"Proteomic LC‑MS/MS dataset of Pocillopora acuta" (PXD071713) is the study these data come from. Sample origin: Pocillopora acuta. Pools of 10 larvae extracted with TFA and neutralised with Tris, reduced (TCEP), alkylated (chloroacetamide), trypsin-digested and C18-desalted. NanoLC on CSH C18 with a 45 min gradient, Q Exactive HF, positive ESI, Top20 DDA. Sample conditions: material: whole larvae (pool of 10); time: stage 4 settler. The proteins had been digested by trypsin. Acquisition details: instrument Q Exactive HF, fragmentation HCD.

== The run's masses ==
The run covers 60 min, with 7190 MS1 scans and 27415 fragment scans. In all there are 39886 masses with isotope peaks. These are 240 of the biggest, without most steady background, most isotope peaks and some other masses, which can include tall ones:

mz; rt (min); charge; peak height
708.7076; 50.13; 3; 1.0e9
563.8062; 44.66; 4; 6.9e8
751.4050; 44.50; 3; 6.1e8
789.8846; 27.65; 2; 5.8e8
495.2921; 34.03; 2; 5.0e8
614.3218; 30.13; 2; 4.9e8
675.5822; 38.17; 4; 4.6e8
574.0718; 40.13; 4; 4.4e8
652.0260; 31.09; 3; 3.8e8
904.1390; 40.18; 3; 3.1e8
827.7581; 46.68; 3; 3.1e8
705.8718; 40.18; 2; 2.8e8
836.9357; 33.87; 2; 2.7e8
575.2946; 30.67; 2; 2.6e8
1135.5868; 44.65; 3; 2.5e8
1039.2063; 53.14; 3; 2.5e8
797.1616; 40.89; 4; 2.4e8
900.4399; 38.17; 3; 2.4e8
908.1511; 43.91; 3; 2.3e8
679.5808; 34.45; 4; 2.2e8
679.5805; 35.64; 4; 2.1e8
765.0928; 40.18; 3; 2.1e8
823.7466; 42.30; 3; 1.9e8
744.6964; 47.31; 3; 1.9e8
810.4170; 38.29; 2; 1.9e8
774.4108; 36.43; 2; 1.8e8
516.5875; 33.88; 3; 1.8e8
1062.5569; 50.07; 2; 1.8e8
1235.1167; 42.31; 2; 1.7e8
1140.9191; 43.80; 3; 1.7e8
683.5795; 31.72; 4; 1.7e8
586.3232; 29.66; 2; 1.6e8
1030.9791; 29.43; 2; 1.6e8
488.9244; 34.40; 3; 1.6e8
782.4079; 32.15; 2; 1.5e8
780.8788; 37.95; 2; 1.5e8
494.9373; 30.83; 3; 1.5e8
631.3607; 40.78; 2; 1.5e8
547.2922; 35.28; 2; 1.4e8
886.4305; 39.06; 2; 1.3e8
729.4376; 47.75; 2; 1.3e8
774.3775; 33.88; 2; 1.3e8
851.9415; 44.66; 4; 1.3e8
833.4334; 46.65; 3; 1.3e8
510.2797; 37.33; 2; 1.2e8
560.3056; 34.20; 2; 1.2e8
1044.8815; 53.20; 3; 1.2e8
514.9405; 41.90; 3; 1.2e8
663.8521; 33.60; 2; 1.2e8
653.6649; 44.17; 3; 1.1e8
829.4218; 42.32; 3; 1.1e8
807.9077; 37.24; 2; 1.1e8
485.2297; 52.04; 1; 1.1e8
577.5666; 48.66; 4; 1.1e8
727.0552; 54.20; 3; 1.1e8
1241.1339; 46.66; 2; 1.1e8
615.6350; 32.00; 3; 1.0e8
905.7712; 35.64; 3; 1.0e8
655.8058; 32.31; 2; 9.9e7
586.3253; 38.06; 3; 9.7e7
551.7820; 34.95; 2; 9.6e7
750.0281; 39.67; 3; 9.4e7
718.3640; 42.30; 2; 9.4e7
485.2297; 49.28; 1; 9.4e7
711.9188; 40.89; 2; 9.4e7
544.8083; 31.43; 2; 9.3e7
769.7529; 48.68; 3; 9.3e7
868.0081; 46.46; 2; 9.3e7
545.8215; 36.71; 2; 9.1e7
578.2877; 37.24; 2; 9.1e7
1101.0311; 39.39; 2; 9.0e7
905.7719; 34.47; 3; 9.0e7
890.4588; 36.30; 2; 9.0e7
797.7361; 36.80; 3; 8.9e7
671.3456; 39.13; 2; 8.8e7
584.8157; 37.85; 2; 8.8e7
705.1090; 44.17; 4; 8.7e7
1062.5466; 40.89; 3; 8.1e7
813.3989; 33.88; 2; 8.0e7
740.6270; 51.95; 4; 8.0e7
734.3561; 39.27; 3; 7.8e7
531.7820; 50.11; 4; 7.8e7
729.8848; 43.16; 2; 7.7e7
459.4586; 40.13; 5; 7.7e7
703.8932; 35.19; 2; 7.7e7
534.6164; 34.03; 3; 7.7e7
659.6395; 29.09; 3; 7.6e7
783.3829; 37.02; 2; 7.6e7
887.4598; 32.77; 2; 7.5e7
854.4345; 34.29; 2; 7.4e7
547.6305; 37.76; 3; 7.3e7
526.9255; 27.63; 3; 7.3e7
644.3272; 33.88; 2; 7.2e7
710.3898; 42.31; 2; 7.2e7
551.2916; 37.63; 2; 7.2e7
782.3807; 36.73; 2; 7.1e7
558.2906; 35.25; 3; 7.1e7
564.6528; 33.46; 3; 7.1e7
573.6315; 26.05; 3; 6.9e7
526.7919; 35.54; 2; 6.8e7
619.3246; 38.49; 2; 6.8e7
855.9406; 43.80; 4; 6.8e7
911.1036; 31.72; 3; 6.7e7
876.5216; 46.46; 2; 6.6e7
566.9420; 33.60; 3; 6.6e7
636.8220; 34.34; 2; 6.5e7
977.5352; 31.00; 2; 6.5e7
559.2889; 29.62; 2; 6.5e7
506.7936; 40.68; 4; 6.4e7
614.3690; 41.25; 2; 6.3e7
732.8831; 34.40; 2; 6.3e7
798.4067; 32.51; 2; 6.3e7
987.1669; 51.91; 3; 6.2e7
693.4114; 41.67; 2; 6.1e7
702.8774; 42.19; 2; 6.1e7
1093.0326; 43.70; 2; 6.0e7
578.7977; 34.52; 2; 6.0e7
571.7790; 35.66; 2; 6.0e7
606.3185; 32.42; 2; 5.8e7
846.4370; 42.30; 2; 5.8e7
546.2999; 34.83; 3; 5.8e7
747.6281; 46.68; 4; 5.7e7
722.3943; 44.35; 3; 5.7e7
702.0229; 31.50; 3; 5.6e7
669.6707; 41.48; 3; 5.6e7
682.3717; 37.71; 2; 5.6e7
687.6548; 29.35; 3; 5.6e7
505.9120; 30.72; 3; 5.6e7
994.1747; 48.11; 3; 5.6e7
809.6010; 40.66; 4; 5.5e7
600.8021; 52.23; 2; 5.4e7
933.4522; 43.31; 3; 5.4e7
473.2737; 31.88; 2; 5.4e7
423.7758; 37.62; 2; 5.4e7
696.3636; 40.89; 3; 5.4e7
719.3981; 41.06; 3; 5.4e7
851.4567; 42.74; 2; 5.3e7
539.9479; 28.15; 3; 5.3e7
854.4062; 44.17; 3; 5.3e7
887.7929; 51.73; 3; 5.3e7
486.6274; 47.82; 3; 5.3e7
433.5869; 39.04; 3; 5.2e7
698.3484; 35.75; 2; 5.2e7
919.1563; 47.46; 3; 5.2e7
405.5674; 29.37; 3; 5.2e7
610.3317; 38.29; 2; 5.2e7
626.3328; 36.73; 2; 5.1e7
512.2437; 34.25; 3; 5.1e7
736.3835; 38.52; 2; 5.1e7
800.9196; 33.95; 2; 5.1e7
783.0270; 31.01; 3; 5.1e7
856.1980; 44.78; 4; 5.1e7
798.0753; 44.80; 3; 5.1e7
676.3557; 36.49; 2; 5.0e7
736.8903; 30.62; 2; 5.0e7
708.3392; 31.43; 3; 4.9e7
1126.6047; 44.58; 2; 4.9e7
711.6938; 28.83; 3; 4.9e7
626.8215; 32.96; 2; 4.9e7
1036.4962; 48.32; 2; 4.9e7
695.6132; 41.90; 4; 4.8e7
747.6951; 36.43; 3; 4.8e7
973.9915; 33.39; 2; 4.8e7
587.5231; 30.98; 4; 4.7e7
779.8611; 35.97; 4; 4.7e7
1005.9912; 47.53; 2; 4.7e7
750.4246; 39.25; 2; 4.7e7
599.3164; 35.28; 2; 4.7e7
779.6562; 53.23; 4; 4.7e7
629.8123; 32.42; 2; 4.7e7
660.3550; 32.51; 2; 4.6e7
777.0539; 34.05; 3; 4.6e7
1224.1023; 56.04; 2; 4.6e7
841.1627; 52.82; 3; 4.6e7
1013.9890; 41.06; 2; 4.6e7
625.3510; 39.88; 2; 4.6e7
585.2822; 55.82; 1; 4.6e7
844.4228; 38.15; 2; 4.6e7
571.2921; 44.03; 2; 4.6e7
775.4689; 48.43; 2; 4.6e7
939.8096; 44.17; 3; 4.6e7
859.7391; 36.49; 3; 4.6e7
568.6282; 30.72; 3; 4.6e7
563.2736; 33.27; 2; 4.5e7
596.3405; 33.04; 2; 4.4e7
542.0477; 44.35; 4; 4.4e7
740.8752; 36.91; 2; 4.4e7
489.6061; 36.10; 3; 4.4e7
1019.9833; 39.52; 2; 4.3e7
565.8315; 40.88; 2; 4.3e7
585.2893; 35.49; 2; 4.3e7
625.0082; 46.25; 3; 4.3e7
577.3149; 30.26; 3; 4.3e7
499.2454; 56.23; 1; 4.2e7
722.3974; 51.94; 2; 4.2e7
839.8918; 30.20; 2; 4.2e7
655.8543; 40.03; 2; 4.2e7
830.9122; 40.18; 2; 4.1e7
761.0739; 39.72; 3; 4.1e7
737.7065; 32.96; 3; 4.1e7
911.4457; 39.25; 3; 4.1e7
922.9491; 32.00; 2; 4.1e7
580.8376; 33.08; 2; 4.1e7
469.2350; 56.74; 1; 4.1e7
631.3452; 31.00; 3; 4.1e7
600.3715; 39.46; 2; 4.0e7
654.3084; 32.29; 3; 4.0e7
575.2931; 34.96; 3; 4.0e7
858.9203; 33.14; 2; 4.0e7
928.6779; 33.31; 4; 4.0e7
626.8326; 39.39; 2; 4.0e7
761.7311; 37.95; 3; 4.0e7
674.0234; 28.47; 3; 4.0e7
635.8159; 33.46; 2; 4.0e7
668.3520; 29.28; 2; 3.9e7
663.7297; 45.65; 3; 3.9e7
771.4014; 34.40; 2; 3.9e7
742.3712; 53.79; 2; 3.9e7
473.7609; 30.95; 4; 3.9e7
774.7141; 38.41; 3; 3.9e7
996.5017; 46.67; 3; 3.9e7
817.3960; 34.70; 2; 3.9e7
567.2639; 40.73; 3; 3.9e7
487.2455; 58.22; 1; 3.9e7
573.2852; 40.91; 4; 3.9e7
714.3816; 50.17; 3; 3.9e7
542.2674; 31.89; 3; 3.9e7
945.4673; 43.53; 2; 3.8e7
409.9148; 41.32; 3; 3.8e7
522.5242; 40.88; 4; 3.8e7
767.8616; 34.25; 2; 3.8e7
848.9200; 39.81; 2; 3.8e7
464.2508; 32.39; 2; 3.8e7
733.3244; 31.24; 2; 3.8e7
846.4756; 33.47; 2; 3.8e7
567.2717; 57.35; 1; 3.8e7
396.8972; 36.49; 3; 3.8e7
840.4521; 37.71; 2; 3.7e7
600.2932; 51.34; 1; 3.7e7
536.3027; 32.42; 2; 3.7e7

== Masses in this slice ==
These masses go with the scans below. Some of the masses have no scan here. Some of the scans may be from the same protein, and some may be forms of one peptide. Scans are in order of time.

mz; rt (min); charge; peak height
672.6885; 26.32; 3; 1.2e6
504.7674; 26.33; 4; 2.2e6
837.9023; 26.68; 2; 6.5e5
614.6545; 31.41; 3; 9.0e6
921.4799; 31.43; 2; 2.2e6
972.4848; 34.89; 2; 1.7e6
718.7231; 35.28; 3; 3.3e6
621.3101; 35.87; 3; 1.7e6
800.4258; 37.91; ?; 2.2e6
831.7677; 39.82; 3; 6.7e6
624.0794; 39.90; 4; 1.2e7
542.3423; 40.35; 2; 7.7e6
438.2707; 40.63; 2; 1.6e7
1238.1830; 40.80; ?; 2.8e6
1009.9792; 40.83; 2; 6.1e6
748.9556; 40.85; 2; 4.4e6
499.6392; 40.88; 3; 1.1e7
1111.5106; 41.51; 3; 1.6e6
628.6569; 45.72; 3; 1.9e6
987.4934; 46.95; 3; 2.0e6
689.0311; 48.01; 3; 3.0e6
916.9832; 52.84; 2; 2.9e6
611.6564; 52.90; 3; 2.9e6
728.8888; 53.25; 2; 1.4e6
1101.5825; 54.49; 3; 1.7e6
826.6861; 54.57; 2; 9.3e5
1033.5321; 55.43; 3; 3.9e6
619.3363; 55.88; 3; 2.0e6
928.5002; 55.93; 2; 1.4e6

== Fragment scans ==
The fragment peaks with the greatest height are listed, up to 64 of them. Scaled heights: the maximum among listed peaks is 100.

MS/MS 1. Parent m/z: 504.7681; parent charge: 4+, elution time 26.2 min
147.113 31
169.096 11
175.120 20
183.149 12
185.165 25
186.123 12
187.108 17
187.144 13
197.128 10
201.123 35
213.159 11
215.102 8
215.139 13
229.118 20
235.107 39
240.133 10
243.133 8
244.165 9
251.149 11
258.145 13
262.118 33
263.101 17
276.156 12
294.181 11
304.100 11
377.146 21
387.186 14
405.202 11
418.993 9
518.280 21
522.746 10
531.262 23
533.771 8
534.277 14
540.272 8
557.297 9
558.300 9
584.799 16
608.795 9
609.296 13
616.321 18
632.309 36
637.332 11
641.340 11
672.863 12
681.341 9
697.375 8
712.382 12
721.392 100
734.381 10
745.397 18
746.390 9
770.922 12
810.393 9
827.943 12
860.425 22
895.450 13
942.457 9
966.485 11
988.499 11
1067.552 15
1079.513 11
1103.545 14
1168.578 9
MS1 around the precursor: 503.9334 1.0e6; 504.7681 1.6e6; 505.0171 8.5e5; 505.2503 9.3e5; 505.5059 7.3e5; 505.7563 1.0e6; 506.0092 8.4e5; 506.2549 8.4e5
Assigned peaks: 175.120 = y1 +R, 531.262 = y4 +NNQ, 632.309 = y5 +T, 745.397 = y6 +I, 860.425 = y7 +D, 988.499 = y8 +K, 1103.545 = y9 +D, 616.321 = y10 2+ +K, 672.863 = y11 2+ +L, 721.392 = y12 2+ +P, 770.922 = y13 2+ +V, 827.943 = y14 2+ +N, 215.102 = b2 +VD, 712.382 = y12-H2O 2+, 187.108 = a2, 377.146 = int(DFN)
Proposed peptide: VDFNVPLKDKDITNNQR [almost certain]
From: Phosphoglycerate kinase (PMEA_00005683, A0AAU9WH11, Pocillopora meandrina)

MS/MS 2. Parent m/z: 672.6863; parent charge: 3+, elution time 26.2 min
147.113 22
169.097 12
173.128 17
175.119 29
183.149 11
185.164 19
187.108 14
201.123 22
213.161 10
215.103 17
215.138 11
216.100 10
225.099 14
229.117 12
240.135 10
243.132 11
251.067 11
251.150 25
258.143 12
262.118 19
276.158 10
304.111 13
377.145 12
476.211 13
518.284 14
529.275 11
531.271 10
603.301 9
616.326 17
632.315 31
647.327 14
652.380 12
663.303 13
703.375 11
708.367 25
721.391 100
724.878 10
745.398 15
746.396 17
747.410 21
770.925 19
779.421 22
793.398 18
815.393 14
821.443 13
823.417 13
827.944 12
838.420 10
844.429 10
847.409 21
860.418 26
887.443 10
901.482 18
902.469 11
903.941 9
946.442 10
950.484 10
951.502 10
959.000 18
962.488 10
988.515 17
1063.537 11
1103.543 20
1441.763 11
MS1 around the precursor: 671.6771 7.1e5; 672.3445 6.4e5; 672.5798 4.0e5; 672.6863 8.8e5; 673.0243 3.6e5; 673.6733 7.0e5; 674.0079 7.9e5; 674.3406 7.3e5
The same neutral mass as scan 1, in a different charge state and at about the same time. Shared peaks include scan 1's y6, y7, y8, y9, y10 2+, y12 2+, y13 2+ and y14 2+.
Assigned peaks: 175.119 = y1 +R, 531.271 = y4 +NNQ, 632.315 = y5 +T, 745.398 = y6 +I, 860.418 = y7 +D, 988.515 = y8 +K, 1103.543 = y9 +D, 616.326 = y10 2+ +K, 1441.763 = y12 +PL, 721.391 = y12 2+, 770.925 = y13 2+ +V, 827.944 = y14 2+ +N, 901.482 = y15 2+ +F, 959.000 = y16 2+ +D, 215.103 = b2 +VD, 476.211 = b4 +FN, 950.484 = y16-NH3 2+, 187.108 = a2, 377.145 = int(DFN)
Proposed peptide: VDFNVPLKDKDITNNQR [almost certain]
From: Phosphoglycerate kinase (PMEA_00005683, A0AAU9WH11, Pocillopora meandrina)
Likely interfering peptide: IHQTVEIETNTVEIEEK, 3+, precursor 671.34. Ions: 147.113 = y1, 251.150 = b2, 276.158 = y2, 518.284 = y4, 647.327 = y5, 708.367 = b6, 746.396 = y6

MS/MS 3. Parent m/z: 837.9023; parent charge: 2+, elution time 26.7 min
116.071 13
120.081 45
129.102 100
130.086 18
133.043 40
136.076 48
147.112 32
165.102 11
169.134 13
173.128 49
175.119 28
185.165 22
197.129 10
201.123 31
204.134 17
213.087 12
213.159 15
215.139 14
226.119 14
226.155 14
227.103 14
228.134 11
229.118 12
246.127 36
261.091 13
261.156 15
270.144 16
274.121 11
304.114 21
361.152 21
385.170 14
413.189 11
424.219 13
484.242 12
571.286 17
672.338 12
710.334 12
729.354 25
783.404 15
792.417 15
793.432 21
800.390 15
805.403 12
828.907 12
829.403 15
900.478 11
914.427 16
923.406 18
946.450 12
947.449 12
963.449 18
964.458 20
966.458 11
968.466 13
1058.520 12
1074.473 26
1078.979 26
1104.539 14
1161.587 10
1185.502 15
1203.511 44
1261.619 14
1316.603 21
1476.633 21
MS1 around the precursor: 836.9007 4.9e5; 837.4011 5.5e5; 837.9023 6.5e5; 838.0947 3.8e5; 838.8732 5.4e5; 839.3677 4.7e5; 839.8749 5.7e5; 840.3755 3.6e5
Assigned peaks: nothing assigned
Proposed peptide: no reliable match
Some peaks fit a peptide that may have been co-isolated: TVC(+57.02)IEC(+57.02)NAGTFYNK, 2+, precursor 838.87. Ions: 147.112 = y1, 201.123 = b2, 261.156 = y2, 361.152 = b3, 424.219 = y3, 571.286 = y4, 672.338 = y5, 729.354 = y6, 800.390 = y7, 1074.473 = y9, 1203.511 = y10, 1316.603 = y11, 1476.633 = y12

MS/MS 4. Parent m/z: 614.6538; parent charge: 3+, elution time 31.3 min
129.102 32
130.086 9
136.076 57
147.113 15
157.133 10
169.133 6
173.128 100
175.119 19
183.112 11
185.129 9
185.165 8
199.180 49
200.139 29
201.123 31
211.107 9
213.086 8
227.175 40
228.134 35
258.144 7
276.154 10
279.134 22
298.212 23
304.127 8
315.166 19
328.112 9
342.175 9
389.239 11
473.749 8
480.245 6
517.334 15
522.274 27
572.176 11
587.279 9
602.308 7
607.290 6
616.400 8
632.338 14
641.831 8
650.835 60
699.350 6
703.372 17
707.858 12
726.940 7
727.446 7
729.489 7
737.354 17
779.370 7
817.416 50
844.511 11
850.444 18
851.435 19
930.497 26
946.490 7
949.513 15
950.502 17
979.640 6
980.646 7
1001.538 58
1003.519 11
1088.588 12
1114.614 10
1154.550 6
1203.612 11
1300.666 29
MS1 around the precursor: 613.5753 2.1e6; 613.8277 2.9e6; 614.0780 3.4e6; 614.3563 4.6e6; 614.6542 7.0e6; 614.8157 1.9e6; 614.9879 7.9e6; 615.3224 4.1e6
Assigned peaks: 147.113 = y1 +K, 276.154 = y2 +E, 389.239 = y3 +I, 517.334 = y4 +K, 616.400 = y5 +V, 729.489 = y6 +I, 844.511 = y7 +D, 1088.588 = y9 +DE, 1203.612 = y10 +D, 602.308 = y10 2+, 1300.666 = y11 +P, 650.835 = y11 2+, 707.858 = y12 2+ +N, 201.123 = b2 +SL, 315.166 = b3 +N, 129.102 = y1-H2O, 130.086 = y1-NH3, 258.144 = y2-H2O, 641.831 = y11-H2O 2+, 699.350 = y12-NH3 2+, 183.112 = b2-H2O, 737.354 = b7-NH3, 173.128 = a2, 328.112 = int(PDD), 342.175 = int(NLN)
Proposed peptide: SLNLNPDDEDIVKIEK [almost certain]
From: EF-hand domain-containing protein (pdam_00015539, A0A3M6UFQ5, Pocillopora damicornis)

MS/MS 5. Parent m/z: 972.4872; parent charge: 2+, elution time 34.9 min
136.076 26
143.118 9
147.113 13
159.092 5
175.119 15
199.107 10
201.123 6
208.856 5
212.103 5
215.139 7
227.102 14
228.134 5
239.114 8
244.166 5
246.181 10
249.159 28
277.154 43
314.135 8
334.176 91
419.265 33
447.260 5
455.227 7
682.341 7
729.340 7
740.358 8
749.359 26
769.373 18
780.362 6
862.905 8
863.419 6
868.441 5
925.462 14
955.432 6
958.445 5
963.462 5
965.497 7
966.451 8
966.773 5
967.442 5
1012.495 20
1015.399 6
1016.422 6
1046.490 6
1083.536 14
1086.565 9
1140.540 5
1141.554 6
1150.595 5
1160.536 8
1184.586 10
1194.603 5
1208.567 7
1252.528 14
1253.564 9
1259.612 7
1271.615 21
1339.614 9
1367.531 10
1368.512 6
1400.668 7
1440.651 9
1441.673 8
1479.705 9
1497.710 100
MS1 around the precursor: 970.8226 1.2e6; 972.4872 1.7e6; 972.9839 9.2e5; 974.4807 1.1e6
Assigned peaks: 147.113 = y1 +K, 246.181 = y2 +V, 682.341 = y6, 769.373 = y7 +S, 868.441 = y8 +V, 925.462 = y9 +G, 1012.495 = y10 +S, 1083.536 = y11 +A, 1184.586 = y12 +T, 1271.615 = y13 +S, 1497.710 = y15 +PE, 749.359 = y15 2+, 277.154 = b2 +LY, 334.176 = b3 +G, 447.260 = b4 +I, 1479.705 = y15-H2O, 740.358 = y15-H2O 2+, 249.159 = a2, 419.265 = a4, 199.107 = int(PE-CO), 227.102 = int(PE), 314.135 = int(PES), 136.076 = imm Y
Proposed peptide: LYGIPESTASGVSSFSDVK [almost certain]
From: Probable D-lactate dehydrogenase, mitochondrial (PMEA_00000908, A0AAU9VLH4, Pocillopora meandrina)

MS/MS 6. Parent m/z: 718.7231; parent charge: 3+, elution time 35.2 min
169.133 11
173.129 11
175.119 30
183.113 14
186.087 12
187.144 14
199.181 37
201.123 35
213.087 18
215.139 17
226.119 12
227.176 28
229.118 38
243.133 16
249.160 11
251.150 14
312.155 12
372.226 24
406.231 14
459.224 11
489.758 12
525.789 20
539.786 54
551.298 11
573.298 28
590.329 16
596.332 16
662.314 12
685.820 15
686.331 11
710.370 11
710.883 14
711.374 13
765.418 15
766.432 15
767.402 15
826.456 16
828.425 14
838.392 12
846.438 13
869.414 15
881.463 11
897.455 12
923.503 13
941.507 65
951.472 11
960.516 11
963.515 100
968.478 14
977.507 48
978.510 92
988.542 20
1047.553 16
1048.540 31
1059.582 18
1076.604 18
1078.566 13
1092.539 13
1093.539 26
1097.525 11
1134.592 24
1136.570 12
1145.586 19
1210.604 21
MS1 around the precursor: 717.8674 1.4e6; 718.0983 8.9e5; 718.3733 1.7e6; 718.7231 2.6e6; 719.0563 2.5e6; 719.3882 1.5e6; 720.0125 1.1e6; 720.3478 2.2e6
Assigned peaks: 406.231 = y4, 767.402 = y7 +DFV, 963.515 = y9 +PV, 1076.604 = y10 +L, 828.425 = b8, 941.507 = b9 +L, 1078.566 = b10 +H, 539.786 = b10 2+, 596.332 = b11 2+ +L, 1059.582 = y10-NH3, 183.113 = b2-NH3, 923.503 = b9-H2O, 312.155 = int(PVD), 459.224 = int(PVDF)
Proposed peptide: KANEQGVTLHLPVDFVTASK [highly likely]
From: Phosphoglycerate kinase (PMEA_00005683, A0AAU9WH11, Pocillopora meandrina)

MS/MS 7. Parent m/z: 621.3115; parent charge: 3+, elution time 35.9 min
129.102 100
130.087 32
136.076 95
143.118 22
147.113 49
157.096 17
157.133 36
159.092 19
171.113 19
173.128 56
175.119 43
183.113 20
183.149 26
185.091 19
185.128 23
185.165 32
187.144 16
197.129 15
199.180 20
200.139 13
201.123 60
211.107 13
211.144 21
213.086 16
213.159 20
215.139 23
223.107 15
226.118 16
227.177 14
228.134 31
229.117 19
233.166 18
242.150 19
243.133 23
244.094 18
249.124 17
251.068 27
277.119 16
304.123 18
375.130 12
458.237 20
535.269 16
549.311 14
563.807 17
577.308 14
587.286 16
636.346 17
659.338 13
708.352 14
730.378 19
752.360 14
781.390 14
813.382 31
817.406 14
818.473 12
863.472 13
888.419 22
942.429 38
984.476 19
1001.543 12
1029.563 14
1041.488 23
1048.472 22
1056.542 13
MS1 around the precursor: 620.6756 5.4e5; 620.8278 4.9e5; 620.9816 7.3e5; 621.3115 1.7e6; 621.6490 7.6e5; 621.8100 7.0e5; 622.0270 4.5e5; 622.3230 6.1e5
Assigned peaks: 147.113 = y1 +K, 659.338 = y5, 730.378 = y6 +A, 1048.472 = y10, 213.159 = b2 +IV, 587.286 = b5 +NEM, 129.102 = y1-H2O, 130.087 = y1-NH3, 984.476 = y10-CH4SO, 185.165 = a2, 136.076 = imm Y
Proposed peptide: IVNEMIIGGGM(+15.99)AYTFTK picked at isotope +1 [more likely than not]
From: Phosphoglycerate kinase (PMEA_00005683, A0AAU9WH11, Pocillopora meandrina), if the peptide is right

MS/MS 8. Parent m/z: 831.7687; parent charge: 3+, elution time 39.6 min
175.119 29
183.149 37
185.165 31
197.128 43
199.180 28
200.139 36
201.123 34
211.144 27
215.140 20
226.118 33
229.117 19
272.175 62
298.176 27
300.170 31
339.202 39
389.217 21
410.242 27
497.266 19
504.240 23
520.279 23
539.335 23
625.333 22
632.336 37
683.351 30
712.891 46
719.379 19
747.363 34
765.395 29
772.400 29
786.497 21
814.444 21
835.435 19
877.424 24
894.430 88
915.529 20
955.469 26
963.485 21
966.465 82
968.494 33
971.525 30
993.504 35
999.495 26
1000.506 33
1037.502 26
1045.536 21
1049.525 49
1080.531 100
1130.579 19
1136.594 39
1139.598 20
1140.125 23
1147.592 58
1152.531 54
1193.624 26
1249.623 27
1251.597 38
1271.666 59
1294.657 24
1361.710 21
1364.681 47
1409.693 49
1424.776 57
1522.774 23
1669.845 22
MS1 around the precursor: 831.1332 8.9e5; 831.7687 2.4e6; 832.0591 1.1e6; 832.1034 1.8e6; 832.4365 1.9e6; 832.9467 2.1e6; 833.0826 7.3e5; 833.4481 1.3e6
Assigned peaks: 389.217 = y4, 504.240 = y5 +D, 632.336 = y6 +K, 747.363 = y7 +D, 894.430 = y8 +F, 993.504 = y9 +V, 1080.531 = y10 +S, 1193.624 = y11 +L, 1294.657 = y12 +T, 1409.693 = y13 +D, 1522.774 = y14 +I, 1669.845 = y15 +F, 835.435 = y15 2+, 963.485 = y17 2+ +QQ, 1049.525 = y19 2+ +TA, 1147.592 = y21 2+ +PV, 765.395 = y21 3+, 200.139 = b2 +AK, 971.525 = b9, 1136.594 = b21-H2O 2+, 298.176 = int(PVT), 625.333 = int(PVTAQQ)
Proposed peptide: AKPVTAQQFIDTLSVFDKDNAGK [almost certain]
From: EF-hand domain-containing protein (pdam_00015539, A0A3M6UFQ5, Pocillopora damicornis)

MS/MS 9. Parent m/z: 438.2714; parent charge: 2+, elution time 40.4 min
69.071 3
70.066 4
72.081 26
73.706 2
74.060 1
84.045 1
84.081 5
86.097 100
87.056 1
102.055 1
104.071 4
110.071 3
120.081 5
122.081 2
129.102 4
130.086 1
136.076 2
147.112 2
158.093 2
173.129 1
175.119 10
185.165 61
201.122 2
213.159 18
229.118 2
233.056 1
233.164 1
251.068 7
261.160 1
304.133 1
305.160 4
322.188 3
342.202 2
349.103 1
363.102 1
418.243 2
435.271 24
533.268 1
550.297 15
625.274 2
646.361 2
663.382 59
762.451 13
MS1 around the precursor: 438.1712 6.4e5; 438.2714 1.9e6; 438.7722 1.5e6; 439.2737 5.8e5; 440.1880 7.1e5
Assigned peaks: 175.119 = y1 +R, 322.188 = y2 +F, 435.271 = y3 +L, 550.297 = y4 +D, 663.382 = y5 +L, 762.451 = y6 +V, 213.159 = b2 +IV, 158.093 = y1-NH3, 305.160 = y2-NH3, 418.243 = y3-NH3, 533.268 = y4-NH3, 646.361 = y5-NH3, 185.165 = a2, 201.122 = int(LD-CO), 229.118 = int(LD), 233.164 = int(LF-CO), 261.160 = int(LF), 342.202 = int(LDL), 72.081 = imm V, 86.097 = imm L/I, 120.081 = imm F
Proposed peptide: IVLDLFR [almost certain]
From: Phosphoglycerate kinase (PMEA_00005683, A0AAU9WH11, Pocillopora meandrina)

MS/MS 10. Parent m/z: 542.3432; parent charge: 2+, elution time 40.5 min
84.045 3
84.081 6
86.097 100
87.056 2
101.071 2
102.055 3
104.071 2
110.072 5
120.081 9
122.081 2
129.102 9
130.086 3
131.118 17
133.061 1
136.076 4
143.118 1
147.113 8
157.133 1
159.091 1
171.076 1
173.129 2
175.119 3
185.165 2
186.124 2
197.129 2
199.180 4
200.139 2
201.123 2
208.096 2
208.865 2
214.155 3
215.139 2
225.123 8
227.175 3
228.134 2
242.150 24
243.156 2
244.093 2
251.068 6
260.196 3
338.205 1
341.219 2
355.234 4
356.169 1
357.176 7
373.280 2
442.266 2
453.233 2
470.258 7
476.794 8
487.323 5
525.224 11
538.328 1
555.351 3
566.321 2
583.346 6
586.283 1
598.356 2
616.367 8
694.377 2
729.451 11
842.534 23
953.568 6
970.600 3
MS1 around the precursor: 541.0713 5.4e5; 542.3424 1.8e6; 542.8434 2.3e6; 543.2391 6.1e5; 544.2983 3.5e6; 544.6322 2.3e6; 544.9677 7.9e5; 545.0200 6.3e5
Assigned peaks: 147.113 = y1 +K, 260.196 = y2 +L, 373.280 = y3 +L, 487.323 = y4 +N, 616.367 = y5 +E, 729.451 = y6 +I, 842.534 = y7 +L, 970.600 = y8 +Q, 242.150 = b2 +IQ, 355.234 = b3 +L, 129.102 = y1-H2O, 130.086 = y1-NH3, 598.356 = y5-H2O, 953.568 = y8-NH3, 476.794 = y8-H2O 2+, 225.123 = b2-NH3, 338.205 = b3-NH3, 694.377 = b6-NH3, 214.155 = a2, 199.180 = int(LI-CO), 200.139 = int(NL-CO), 227.175 = int(LI), 228.134 = int(NL), 244.093 = int(EN), 341.219 = int(NLL), 357.176 = int(IEN), 470.258 = int(LIEN), 84.045 = imm E-H2O, 84.081 = imm K-NH3, 86.097 = imm L/I, 87.056 = imm N, 101.071 = imm Q, 102.055 = imm E
Proposed peptide: IQLIENLLK [almost certain]
From: Phosphoglycerate kinase (PMEA_00005683, A0AAU9WH11, Pocillopora meandrina)

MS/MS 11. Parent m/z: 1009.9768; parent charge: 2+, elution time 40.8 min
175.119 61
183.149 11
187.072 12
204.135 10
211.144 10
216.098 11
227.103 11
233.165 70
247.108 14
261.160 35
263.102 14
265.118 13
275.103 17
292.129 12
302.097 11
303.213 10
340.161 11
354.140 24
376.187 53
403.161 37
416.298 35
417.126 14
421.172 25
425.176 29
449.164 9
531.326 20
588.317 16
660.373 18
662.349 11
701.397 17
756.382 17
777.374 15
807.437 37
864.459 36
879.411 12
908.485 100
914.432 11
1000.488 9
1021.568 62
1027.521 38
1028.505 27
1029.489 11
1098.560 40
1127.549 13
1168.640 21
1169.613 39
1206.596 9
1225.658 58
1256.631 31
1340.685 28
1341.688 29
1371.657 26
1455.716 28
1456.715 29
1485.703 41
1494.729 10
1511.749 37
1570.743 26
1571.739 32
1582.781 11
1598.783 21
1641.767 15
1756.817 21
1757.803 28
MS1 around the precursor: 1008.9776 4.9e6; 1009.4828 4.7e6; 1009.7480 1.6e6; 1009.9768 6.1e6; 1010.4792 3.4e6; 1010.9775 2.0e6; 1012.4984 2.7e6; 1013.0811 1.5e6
Assigned peaks: 175.119 = y1 +R, 588.317 = y5, 701.397 = y6 +L, 864.459 = y7 +Y, 1027.521 = y8 +Y, 1098.560 = y9 +A, 1256.631 = y11 +SA, 1371.657 = y12 +D, 1485.703 = y13 +N, 1598.783 = y14 +L, 421.172 = b3 +EYQ, 275.103 = b2-H2O, 403.161 = b3-H2O, 265.118 = a2
Proposed peptide: EYQLNDSAAYYLNALDR [almost certain]
From: Guanine nucleotide-binding protein G(I) subunit alpha (pdam_00011071, A0A3M6UTG7, Pocillopora damicornis)

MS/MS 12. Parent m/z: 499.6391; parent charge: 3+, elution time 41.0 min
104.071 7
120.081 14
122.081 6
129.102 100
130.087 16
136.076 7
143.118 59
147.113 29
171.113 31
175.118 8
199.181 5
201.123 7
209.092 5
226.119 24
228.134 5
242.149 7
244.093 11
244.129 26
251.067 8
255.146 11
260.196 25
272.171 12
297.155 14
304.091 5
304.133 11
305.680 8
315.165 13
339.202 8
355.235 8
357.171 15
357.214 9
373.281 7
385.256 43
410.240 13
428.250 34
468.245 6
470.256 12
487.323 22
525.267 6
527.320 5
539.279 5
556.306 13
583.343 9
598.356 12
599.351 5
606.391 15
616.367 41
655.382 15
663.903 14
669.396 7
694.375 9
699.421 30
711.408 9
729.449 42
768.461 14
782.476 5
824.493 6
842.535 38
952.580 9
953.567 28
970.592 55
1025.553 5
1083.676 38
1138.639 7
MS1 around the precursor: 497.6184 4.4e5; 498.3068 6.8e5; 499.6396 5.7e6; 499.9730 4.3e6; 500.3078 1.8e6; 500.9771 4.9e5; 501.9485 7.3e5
Compared with scan 10, the neutral mass is about 413.22 Da heavier. Shared peaks include that scan's y1, y2, y3, y4, y5, y6, y7 and y8. Moved by the same mass: that scan's b2 to 655.382 (b6 here), b3 to 768.461 (b7 here).
Assigned peaks: 147.113 = y1 +K, 260.196 = y2 +L, 373.281 = y3 +L, 487.323 = y4 +N, 616.367 = y5 +E, 729.449 = y6 +I, 842.535 = y7 +L, 970.592 = y8 +Q, 1083.676 = y9 +I, 606.391 = y10 2+ +K, 663.903 = y11 2+ +D, 699.421 = y12 2+ +A, 171.113 = b2 +VA, 527.320 = b5 +DKI, 655.382 = b6 +Q, 768.461 = b7 +L, 129.102 = y1-H2O, 130.087 = y1-NH3, 598.356 = y5-H2O, 952.580 = y8-H2O, 953.567 = y8-NH3, 143.118 = a2, 228.134 = int(NL), 242.149 = int(IQ), 244.093 = int(EN), 244.129 = int(DK), 315.165 = int(ADK), 355.235 = int(IQL), 357.214 = int(DKI), 428.250 = int(ADKI)
Proposed peptide: VADKIQLIENLLK [almost certain]
From: Phosphoglycerate kinase (PMEA_00005683, A0AAU9WH11, Pocillopora meandrina)

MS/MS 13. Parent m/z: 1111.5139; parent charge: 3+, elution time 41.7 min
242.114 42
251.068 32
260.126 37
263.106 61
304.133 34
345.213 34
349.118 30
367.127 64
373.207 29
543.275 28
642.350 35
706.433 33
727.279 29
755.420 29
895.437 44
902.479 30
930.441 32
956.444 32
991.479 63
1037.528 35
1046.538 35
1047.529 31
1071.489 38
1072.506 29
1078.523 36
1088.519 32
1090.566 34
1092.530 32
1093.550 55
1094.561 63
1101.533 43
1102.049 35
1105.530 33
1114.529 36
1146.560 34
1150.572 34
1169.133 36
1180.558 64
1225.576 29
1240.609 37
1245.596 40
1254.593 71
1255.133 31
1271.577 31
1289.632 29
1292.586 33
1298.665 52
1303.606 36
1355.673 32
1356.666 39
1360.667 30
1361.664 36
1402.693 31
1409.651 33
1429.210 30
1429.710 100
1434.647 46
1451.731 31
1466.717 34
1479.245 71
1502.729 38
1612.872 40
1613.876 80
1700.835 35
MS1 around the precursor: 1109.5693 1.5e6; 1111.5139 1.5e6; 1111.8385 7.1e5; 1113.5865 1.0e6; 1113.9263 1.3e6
Assigned peaks: 367.127 = y3 +M(+15.99)SN, 727.279 = y6 +NM(+15.99)V, 543.275 = b5, 642.350 = b6 +V, 755.420 = b7 +L, 1146.560 = b10 +FED, 930.441 = b17 2+, 1180.558 = b22 2+, 1303.606 = b24 2+ +FV, 1360.667 = b25 2+ +N, 349.118 = y3-H2O, 1078.523 = b20-H2O 2+, 1114.529 = b21-NH3 2+, 1245.596 = b23-NH3 2+
Proposed peptide: AKEVDVLFEDVGEHAGYVNTADFVNM(+15.99)VM(+15.99)SN [highly likely]
From: EF-hand domain-containing protein (pdam_00015539, A0A3M6UFQ5, Pocillopora damicornis)

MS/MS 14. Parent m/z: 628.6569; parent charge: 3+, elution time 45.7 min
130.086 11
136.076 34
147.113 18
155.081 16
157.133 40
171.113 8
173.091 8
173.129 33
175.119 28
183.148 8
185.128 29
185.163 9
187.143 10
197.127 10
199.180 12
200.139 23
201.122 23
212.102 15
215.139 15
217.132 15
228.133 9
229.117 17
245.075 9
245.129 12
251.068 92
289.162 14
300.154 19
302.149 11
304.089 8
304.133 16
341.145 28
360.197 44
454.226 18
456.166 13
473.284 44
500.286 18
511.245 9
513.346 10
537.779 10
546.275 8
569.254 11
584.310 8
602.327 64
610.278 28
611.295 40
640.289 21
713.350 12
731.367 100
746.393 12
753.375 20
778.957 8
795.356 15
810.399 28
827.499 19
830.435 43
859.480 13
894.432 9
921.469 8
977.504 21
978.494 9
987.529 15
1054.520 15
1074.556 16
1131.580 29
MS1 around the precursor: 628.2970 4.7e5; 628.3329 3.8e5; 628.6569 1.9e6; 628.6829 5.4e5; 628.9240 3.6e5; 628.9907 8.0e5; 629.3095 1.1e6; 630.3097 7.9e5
Assigned peaks: 175.119 = y1 +R, 289.162 = y2 +N, 360.197 = y3 +A, 473.284 = y4 +L, 602.327 = y5 +E, 731.367 = y6 +E, 830.435 = y7 +V, 977.504 = y8 +F, 1074.556 = y9 +P, 537.779 = y9 2+, 1131.580 = y10 +G, 185.128 = b2 +AL, 300.154 = b3 +D, 511.245 = b5 +PN, 640.289 = b6 +E, 753.375 = b7 +I, 810.399 = b8 +G, 1054.520 = b10 +PF, 584.310 = y5-H2O, 713.350 = y6-H2O, 157.133 = a2, 155.081 = int(GP), 171.113 = int(IG), 201.122 = int(LD-CO), 212.102 = int(PN), 217.132 = int(PF-CO), 229.117 = int(LD), 245.129 = int(PF), 302.149 = int(GPF), 341.145 = int(PNE), 454.226 = int(PNEI)
Proposed peptide: ALDPNEIGPFVEELANR [almost certain]
From: Enoyl-CoA hydratase (pdam_00019695, A0A3M6UXN0, Pocillopora damicornis)

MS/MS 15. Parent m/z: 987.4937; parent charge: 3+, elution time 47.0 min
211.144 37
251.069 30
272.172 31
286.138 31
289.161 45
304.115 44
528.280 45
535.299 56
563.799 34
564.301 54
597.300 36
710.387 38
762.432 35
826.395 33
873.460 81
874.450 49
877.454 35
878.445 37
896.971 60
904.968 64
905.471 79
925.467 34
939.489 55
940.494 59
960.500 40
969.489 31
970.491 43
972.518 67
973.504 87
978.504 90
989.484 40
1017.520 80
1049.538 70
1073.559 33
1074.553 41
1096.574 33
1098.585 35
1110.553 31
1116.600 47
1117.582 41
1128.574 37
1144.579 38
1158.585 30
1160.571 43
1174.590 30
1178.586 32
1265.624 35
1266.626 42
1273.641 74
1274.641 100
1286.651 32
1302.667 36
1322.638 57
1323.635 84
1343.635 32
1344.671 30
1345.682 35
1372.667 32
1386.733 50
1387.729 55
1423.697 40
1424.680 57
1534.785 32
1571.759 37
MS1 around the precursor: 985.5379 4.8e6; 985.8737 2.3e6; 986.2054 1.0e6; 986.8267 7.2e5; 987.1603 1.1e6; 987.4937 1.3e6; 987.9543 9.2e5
Assigned peaks: 289.161 = y2 +NR, 989.484 = y8, 1117.582 = y9 +K, 1174.590 = y10 +G, 1302.667 = y11 +Q, 904.968 = y16 2+, 978.504 = y17 2+ +F, 1387.729 = y24 2+, 925.467 = y24 3+, 286.138 = b3 +EGV, 969.489 = y17-H2O 2+, 905.471 = y16 2+ isotope
Proposed peptide: EGVAWVTFDFPPVNVQGKPM(+15.99)LDDLNR [highly likely]
From: Enoyl-CoA hydratase (pdam_00019695, A0A3M6UXN0, Pocillopora damicornis)

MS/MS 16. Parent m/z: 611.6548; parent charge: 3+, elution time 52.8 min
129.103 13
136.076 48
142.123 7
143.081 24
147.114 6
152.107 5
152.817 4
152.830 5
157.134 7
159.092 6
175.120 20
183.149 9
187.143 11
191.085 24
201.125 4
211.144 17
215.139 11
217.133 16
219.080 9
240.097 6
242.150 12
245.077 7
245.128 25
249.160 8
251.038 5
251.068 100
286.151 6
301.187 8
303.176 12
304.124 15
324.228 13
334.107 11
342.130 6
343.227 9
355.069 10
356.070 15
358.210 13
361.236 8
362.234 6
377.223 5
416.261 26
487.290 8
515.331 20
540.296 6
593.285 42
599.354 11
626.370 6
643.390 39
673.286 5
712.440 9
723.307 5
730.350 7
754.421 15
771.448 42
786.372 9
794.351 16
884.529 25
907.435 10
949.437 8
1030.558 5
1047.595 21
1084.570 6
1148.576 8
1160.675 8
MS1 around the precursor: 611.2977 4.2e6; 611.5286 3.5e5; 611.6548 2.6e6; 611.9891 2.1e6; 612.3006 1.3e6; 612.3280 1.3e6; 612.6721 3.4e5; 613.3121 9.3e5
Assigned peaks: 175.120 = y1 +R, 303.176 = y2 +Q, 416.261 = y3 +L, 515.331 = y4 +V, 643.390 = y5 +Q, 771.448 = y6 +Q, 884.529 = y7 +L, 1047.595 = y8 +Y, 1160.675 = y9 +L, 219.080 = b2 +SM, 334.107 = b3 +D, 673.286 = b6 +EPL, 786.372 = b7 +L, 949.437 = b8 +Y, 286.151 = y2-NH3, 754.421 = y6-NH3, 1030.558 = y8-NH3, 191.085 = a2, 324.228 = int(PLL), 342.130 = int(DEP), 487.290 = int(PLLY), 136.076 = imm Y
Proposed peptide: SMDEPLLYLQQVLQR [almost certain]
From: Enoyl-CoA hydratase (pdam_00019695, A0A3M6UXN0, Pocillopora damicornis)

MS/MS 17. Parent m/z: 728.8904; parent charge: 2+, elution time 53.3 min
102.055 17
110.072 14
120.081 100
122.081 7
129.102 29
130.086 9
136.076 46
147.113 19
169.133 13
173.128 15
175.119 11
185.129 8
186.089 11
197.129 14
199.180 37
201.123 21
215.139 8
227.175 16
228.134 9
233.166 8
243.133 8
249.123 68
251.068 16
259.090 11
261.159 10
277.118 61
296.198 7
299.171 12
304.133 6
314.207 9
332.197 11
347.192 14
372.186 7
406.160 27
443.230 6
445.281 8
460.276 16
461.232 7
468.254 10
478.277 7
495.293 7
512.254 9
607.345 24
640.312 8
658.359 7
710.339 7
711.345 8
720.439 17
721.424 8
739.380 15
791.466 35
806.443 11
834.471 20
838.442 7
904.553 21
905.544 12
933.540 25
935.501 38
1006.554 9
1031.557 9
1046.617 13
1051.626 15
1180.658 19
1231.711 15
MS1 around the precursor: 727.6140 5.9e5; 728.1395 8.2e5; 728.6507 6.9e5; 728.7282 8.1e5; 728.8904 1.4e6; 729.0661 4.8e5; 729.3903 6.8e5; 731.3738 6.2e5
Assigned peaks: 147.113 = y1 +K, 347.192 = y3 +AE, 460.276 = y4 +L, 607.345 = y5 +F, 791.466 = y7 +AI, 904.553 = y8 +L, 1051.626 = y9 +F, 1180.658 = y10 +E, 277.118 = b2 +FE, 406.160 = b3 +E, 129.102 = y1-H2O, 130.086 = y1-NH3, 249.123 = a2, 185.129 = int(LA), 233.166 = int(FL-CO), 259.090 = int(EE), 261.159 = int(FL), 332.197 = int(FLA), 445.281 = int(FLAI), 102.055 = imm E, 120.081 = imm F
Proposed peptide: FEEFLAIFLAEK [almost certain]
From: EF-hand domain-containing protein (pdam_00015539, A0A3M6UFQ5, Pocillopora damicornis)

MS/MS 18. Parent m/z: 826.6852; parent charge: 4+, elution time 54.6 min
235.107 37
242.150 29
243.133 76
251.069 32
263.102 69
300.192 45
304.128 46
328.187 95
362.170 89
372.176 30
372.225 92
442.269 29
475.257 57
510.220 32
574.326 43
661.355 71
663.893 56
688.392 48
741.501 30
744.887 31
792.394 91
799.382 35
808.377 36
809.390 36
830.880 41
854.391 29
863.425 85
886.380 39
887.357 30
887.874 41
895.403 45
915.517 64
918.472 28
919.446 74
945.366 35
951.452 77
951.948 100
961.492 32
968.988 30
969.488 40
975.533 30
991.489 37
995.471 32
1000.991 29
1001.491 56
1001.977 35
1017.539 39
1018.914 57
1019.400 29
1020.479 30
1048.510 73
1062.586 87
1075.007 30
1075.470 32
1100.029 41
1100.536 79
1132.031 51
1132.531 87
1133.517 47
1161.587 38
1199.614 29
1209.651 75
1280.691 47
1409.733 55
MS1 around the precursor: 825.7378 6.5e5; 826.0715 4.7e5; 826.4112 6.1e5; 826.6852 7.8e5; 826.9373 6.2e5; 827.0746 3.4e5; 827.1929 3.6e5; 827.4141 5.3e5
Assigned peaks: 372.225 = y4, 574.326 = y6 +TT, 661.355 = y7 +S, 792.394 = y8 +M, 863.425 = y9 +A, 991.489 = y10 +Q, 1048.510 = y11 +G, 1161.587 = y12 +L, 300.192 = b3 +SVL, 442.269 = b5 +AA, 1409.733 = b14, 1062.586 = b20-H2O 2+, 242.150 = int(AAV), 372.176 = int(IEE)
Proposed peptide: SVLAAVETPIEEGLKIEAYQLGQAMSTTPGAK picked at isotope +1 [highly likely]
From: Enoyl-CoA hydratase (pdam_00019695, A0A3M6UXN0, Pocillopora damicornis)

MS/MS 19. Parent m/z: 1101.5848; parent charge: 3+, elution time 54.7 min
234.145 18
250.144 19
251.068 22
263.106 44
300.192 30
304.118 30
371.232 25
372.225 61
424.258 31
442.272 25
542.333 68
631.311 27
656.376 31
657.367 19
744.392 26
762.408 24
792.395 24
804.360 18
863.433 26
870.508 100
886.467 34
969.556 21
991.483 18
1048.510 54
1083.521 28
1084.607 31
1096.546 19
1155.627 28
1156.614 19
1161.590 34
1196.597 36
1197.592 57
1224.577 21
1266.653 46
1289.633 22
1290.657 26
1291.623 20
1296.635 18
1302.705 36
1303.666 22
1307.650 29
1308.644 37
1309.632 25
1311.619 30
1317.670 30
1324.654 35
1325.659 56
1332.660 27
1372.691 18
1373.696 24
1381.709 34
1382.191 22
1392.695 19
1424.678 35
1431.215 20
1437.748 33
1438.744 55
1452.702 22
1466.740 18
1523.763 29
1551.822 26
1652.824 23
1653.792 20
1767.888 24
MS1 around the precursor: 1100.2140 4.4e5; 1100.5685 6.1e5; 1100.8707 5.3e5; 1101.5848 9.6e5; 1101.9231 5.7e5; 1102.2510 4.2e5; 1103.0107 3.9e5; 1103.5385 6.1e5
Assigned peaks: 372.225 = y4, 792.395 = y8, 863.433 = y9 +A, 991.483 = y10 +Q, 1048.510 = y11 +G, 1161.590 = y12 +L, 1289.633 = y13 +Q, 1452.702 = y14 +Y, 1523.763 = y15 +A, 1652.824 = y16 +E, 1266.653 = y24 2+, 1381.709 = y26 2+ +ET, 1431.215 = y27 2+ +V, 1466.740 = y28 2+ +A, 300.192 = b3 +SVL, 371.232 = b4 +A, 442.272 = b5 +A, 1156.614 = b22 2+, 1308.644 = y25-NH3 2+, 1372.691 = y26-H2O 2+, 424.258 = b5-H2O
Proposed peptide: SVLAAVETPIEEGLKIEAYQLGQAMSTTPGAK [highly likely]
From: Enoyl-CoA hydratase (pdam_00019695, A0A3M6UXN0, Pocillopora damicornis)

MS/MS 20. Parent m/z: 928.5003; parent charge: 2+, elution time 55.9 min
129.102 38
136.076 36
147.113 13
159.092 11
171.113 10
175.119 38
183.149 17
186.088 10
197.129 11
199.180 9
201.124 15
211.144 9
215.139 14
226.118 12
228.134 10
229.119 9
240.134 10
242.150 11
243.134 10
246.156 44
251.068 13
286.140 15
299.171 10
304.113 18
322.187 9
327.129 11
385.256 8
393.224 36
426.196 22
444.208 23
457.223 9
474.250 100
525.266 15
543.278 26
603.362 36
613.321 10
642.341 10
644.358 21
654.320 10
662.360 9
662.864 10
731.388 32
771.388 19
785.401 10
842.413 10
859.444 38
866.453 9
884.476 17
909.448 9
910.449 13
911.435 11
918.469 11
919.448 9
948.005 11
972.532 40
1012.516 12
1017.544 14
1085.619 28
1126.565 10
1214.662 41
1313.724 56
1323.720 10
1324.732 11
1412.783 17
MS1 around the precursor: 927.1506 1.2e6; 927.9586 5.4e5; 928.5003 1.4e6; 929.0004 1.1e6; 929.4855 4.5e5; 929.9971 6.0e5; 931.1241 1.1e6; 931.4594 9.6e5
Assigned peaks: 175.119 = y1 +R, 246.156 = y2 +A, 474.250 = y4 +PM, 644.358 = y6 +GI, 731.388 = y7 +S, 859.444 = y8 +Q, 972.532 = y9 +L, 1085.619 = y10 +I, 1214.662 = y11 +E, 1313.724 = y12 +V, 1412.783 = y13 +V, 444.208 = b5, 543.278 = b6 +V, 642.341 = b7 +V, 771.388 = b8 +E, 884.476 = b9 +I, 457.223 = y4-NH3, 842.413 = y8-NH3, 240.134 = b3-H2O, 426.196 = b5-H2O, 525.266 = b6-H2O, 866.453 = b9-H2O, 171.113 = int(AV), 183.149 = int(IP-CO), 201.124 = int(VE-CO), 211.144 = int(IP), 215.139 = int(EI-CO), 229.119 = int(VE), 242.150 = int(LQ), 243.134 = int(EI), 286.140 = int(AVD)
Proposed peptide: SAVDAVVEILQSGIPMAR [almost certain]
From: Probable D-lactate dehydrogenase, mitochondrial (PMEA_00000908, A0AAU9VLH4, Pocillopora meandrina)

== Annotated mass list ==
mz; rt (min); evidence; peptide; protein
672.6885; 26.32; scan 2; VDFNVPLKDKDITNNQR; Phosphoglycerate kinase (A0AAU9WH11)
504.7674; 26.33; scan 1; VDFNVPLKDKDITNNQR; Phosphoglycerate kinase (A0AAU9WH11)
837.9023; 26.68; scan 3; unknown; -
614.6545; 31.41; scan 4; SLNLNPDDEDIVKIEK; EF-hand domain-containing protein (A0A3M6UFQ5)
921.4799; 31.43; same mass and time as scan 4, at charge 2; SLNLNPDDEDIVKIEK; EF-hand domain-containing protein (A0A3M6UFQ5)
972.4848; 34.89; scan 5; LYGIPESTASGVSSFSDVK; Probable D-lactate dehydrogenase, mitochondrial (A0AAU9VLH4)
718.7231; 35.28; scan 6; KANEQGVTLHLPVDFVTASK; Phosphoglycerate kinase (A0AAU9WH11)
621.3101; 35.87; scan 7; IVNEMIIGGGM(+15.99)AYTFTK picked at isotope +1 (uncertain); Phosphoglycerate kinase (A0AAU9WH11), if the peptide is right
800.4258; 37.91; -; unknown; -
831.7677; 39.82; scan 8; AKPVTAQQFIDTLSVFDKDNAGK; EF-hand domain-containing protein (A0A3M6UFQ5)
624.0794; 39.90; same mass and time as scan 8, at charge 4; AKPVTAQQFIDTLSVFDKDNAGK; EF-hand domain-containing protein (A0A3M6UFQ5)
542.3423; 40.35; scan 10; IQLIENLLK; Phosphoglycerate kinase (A0AAU9WH11)
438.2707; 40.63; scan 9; IVLDLFR; Phosphoglycerate kinase (A0AAU9WH11)
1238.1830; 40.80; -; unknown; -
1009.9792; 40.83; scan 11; EYQLNDSAAYYLNALDR; Guanine nucleotide-binding protein G(I) subunit alpha (A0A3M6UTG7)
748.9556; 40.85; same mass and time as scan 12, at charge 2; VADKIQLIENLLK; Phosphoglycerate kinase (A0AAU9WH11)
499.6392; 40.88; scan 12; VADKIQLIENLLK; Phosphoglycerate kinase (A0AAU9WH11)
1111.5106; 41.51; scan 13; AKEVDVLFEDVGEHAGYVNTADFVNM(+15.99)VM(+15.99)SN; EF-hand domain-containing protein (A0A3M6UFQ5)
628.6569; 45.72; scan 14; ALDPNEIGPFVEELANR; Enoyl-CoA hydratase (A0A3M6UXN0)
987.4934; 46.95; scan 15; EGVAWVTFDFPPVNVQGKPM(+15.99)LDDLNR; Enoyl-CoA hydratase (A0A3M6UXN0)
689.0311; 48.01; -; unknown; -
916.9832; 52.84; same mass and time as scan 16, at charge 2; SMDEPLLYLQQVLQR; Enoyl-CoA hydratase (A0A3M6UXN0)
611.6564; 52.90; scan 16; SMDEPLLYLQQVLQR; Enoyl-CoA hydratase (A0A3M6UXN0)
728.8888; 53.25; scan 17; FEEFLAIFLAEK; EF-hand domain-containing protein (A0A3M6UFQ5)
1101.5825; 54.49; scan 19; SVLAAVETPIEEGLKIEAYQLGQAMSTTPGAK; Enoyl-CoA hydratase (A0A3M6UXN0)
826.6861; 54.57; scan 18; SVLAAVETPIEEGLKIEAYQLGQAMSTTPGAK picked at isotope +1; Enoyl-CoA hydratase (A0A3M6UXN0)
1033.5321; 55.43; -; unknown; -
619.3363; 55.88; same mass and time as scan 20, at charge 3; SAVDAVVEILQSGIPMAR; Probable D-lactate dehydrogenase, mitochondrial (A0AAU9VLH4)
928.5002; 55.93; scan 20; SAVDAVVEILQSGIPMAR; Probable D-lactate dehydrogenase, mitochondrial (A0AAU9VLH4)

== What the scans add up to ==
- Scans 1, 2, 6, 9, 10 and 12: 5 peptides of Phosphoglycerate kinase (PMEA_00005683, A0AAU9WH11, Pocillopora meandrina). These scans cover residues 23-39, 217-229 and 265-291 of its 417 residues. Scan 7 may belong here too.
- Scans 4, 8, 13 and 17: 4 peptides of EF-hand domain-containing protein (pdam_00015539, A0A3M6UFQ5, Pocillopora damicornis). These scans cover residues 38-53, 62-73, 76-98 and 117-146 of its 146 residues.
- Scans 5 and 20: 2 peptides of Probable D-lactate dehydrogenase, mitochondrial (PMEA_00000908, A0AAU9VLH4, Pocillopora meandrina). These scans cover residues 255-291 of its 501 residues.
- Scans 14, 15, 16, 18 and 19: 4 peptides of Enoyl-CoA hydratase (pdam_00019695, A0A3M6UXN0, Pocillopora damicornis). These scans cover residues 15-40, 82-96, 187-203 and 218-249 of its 280 residues.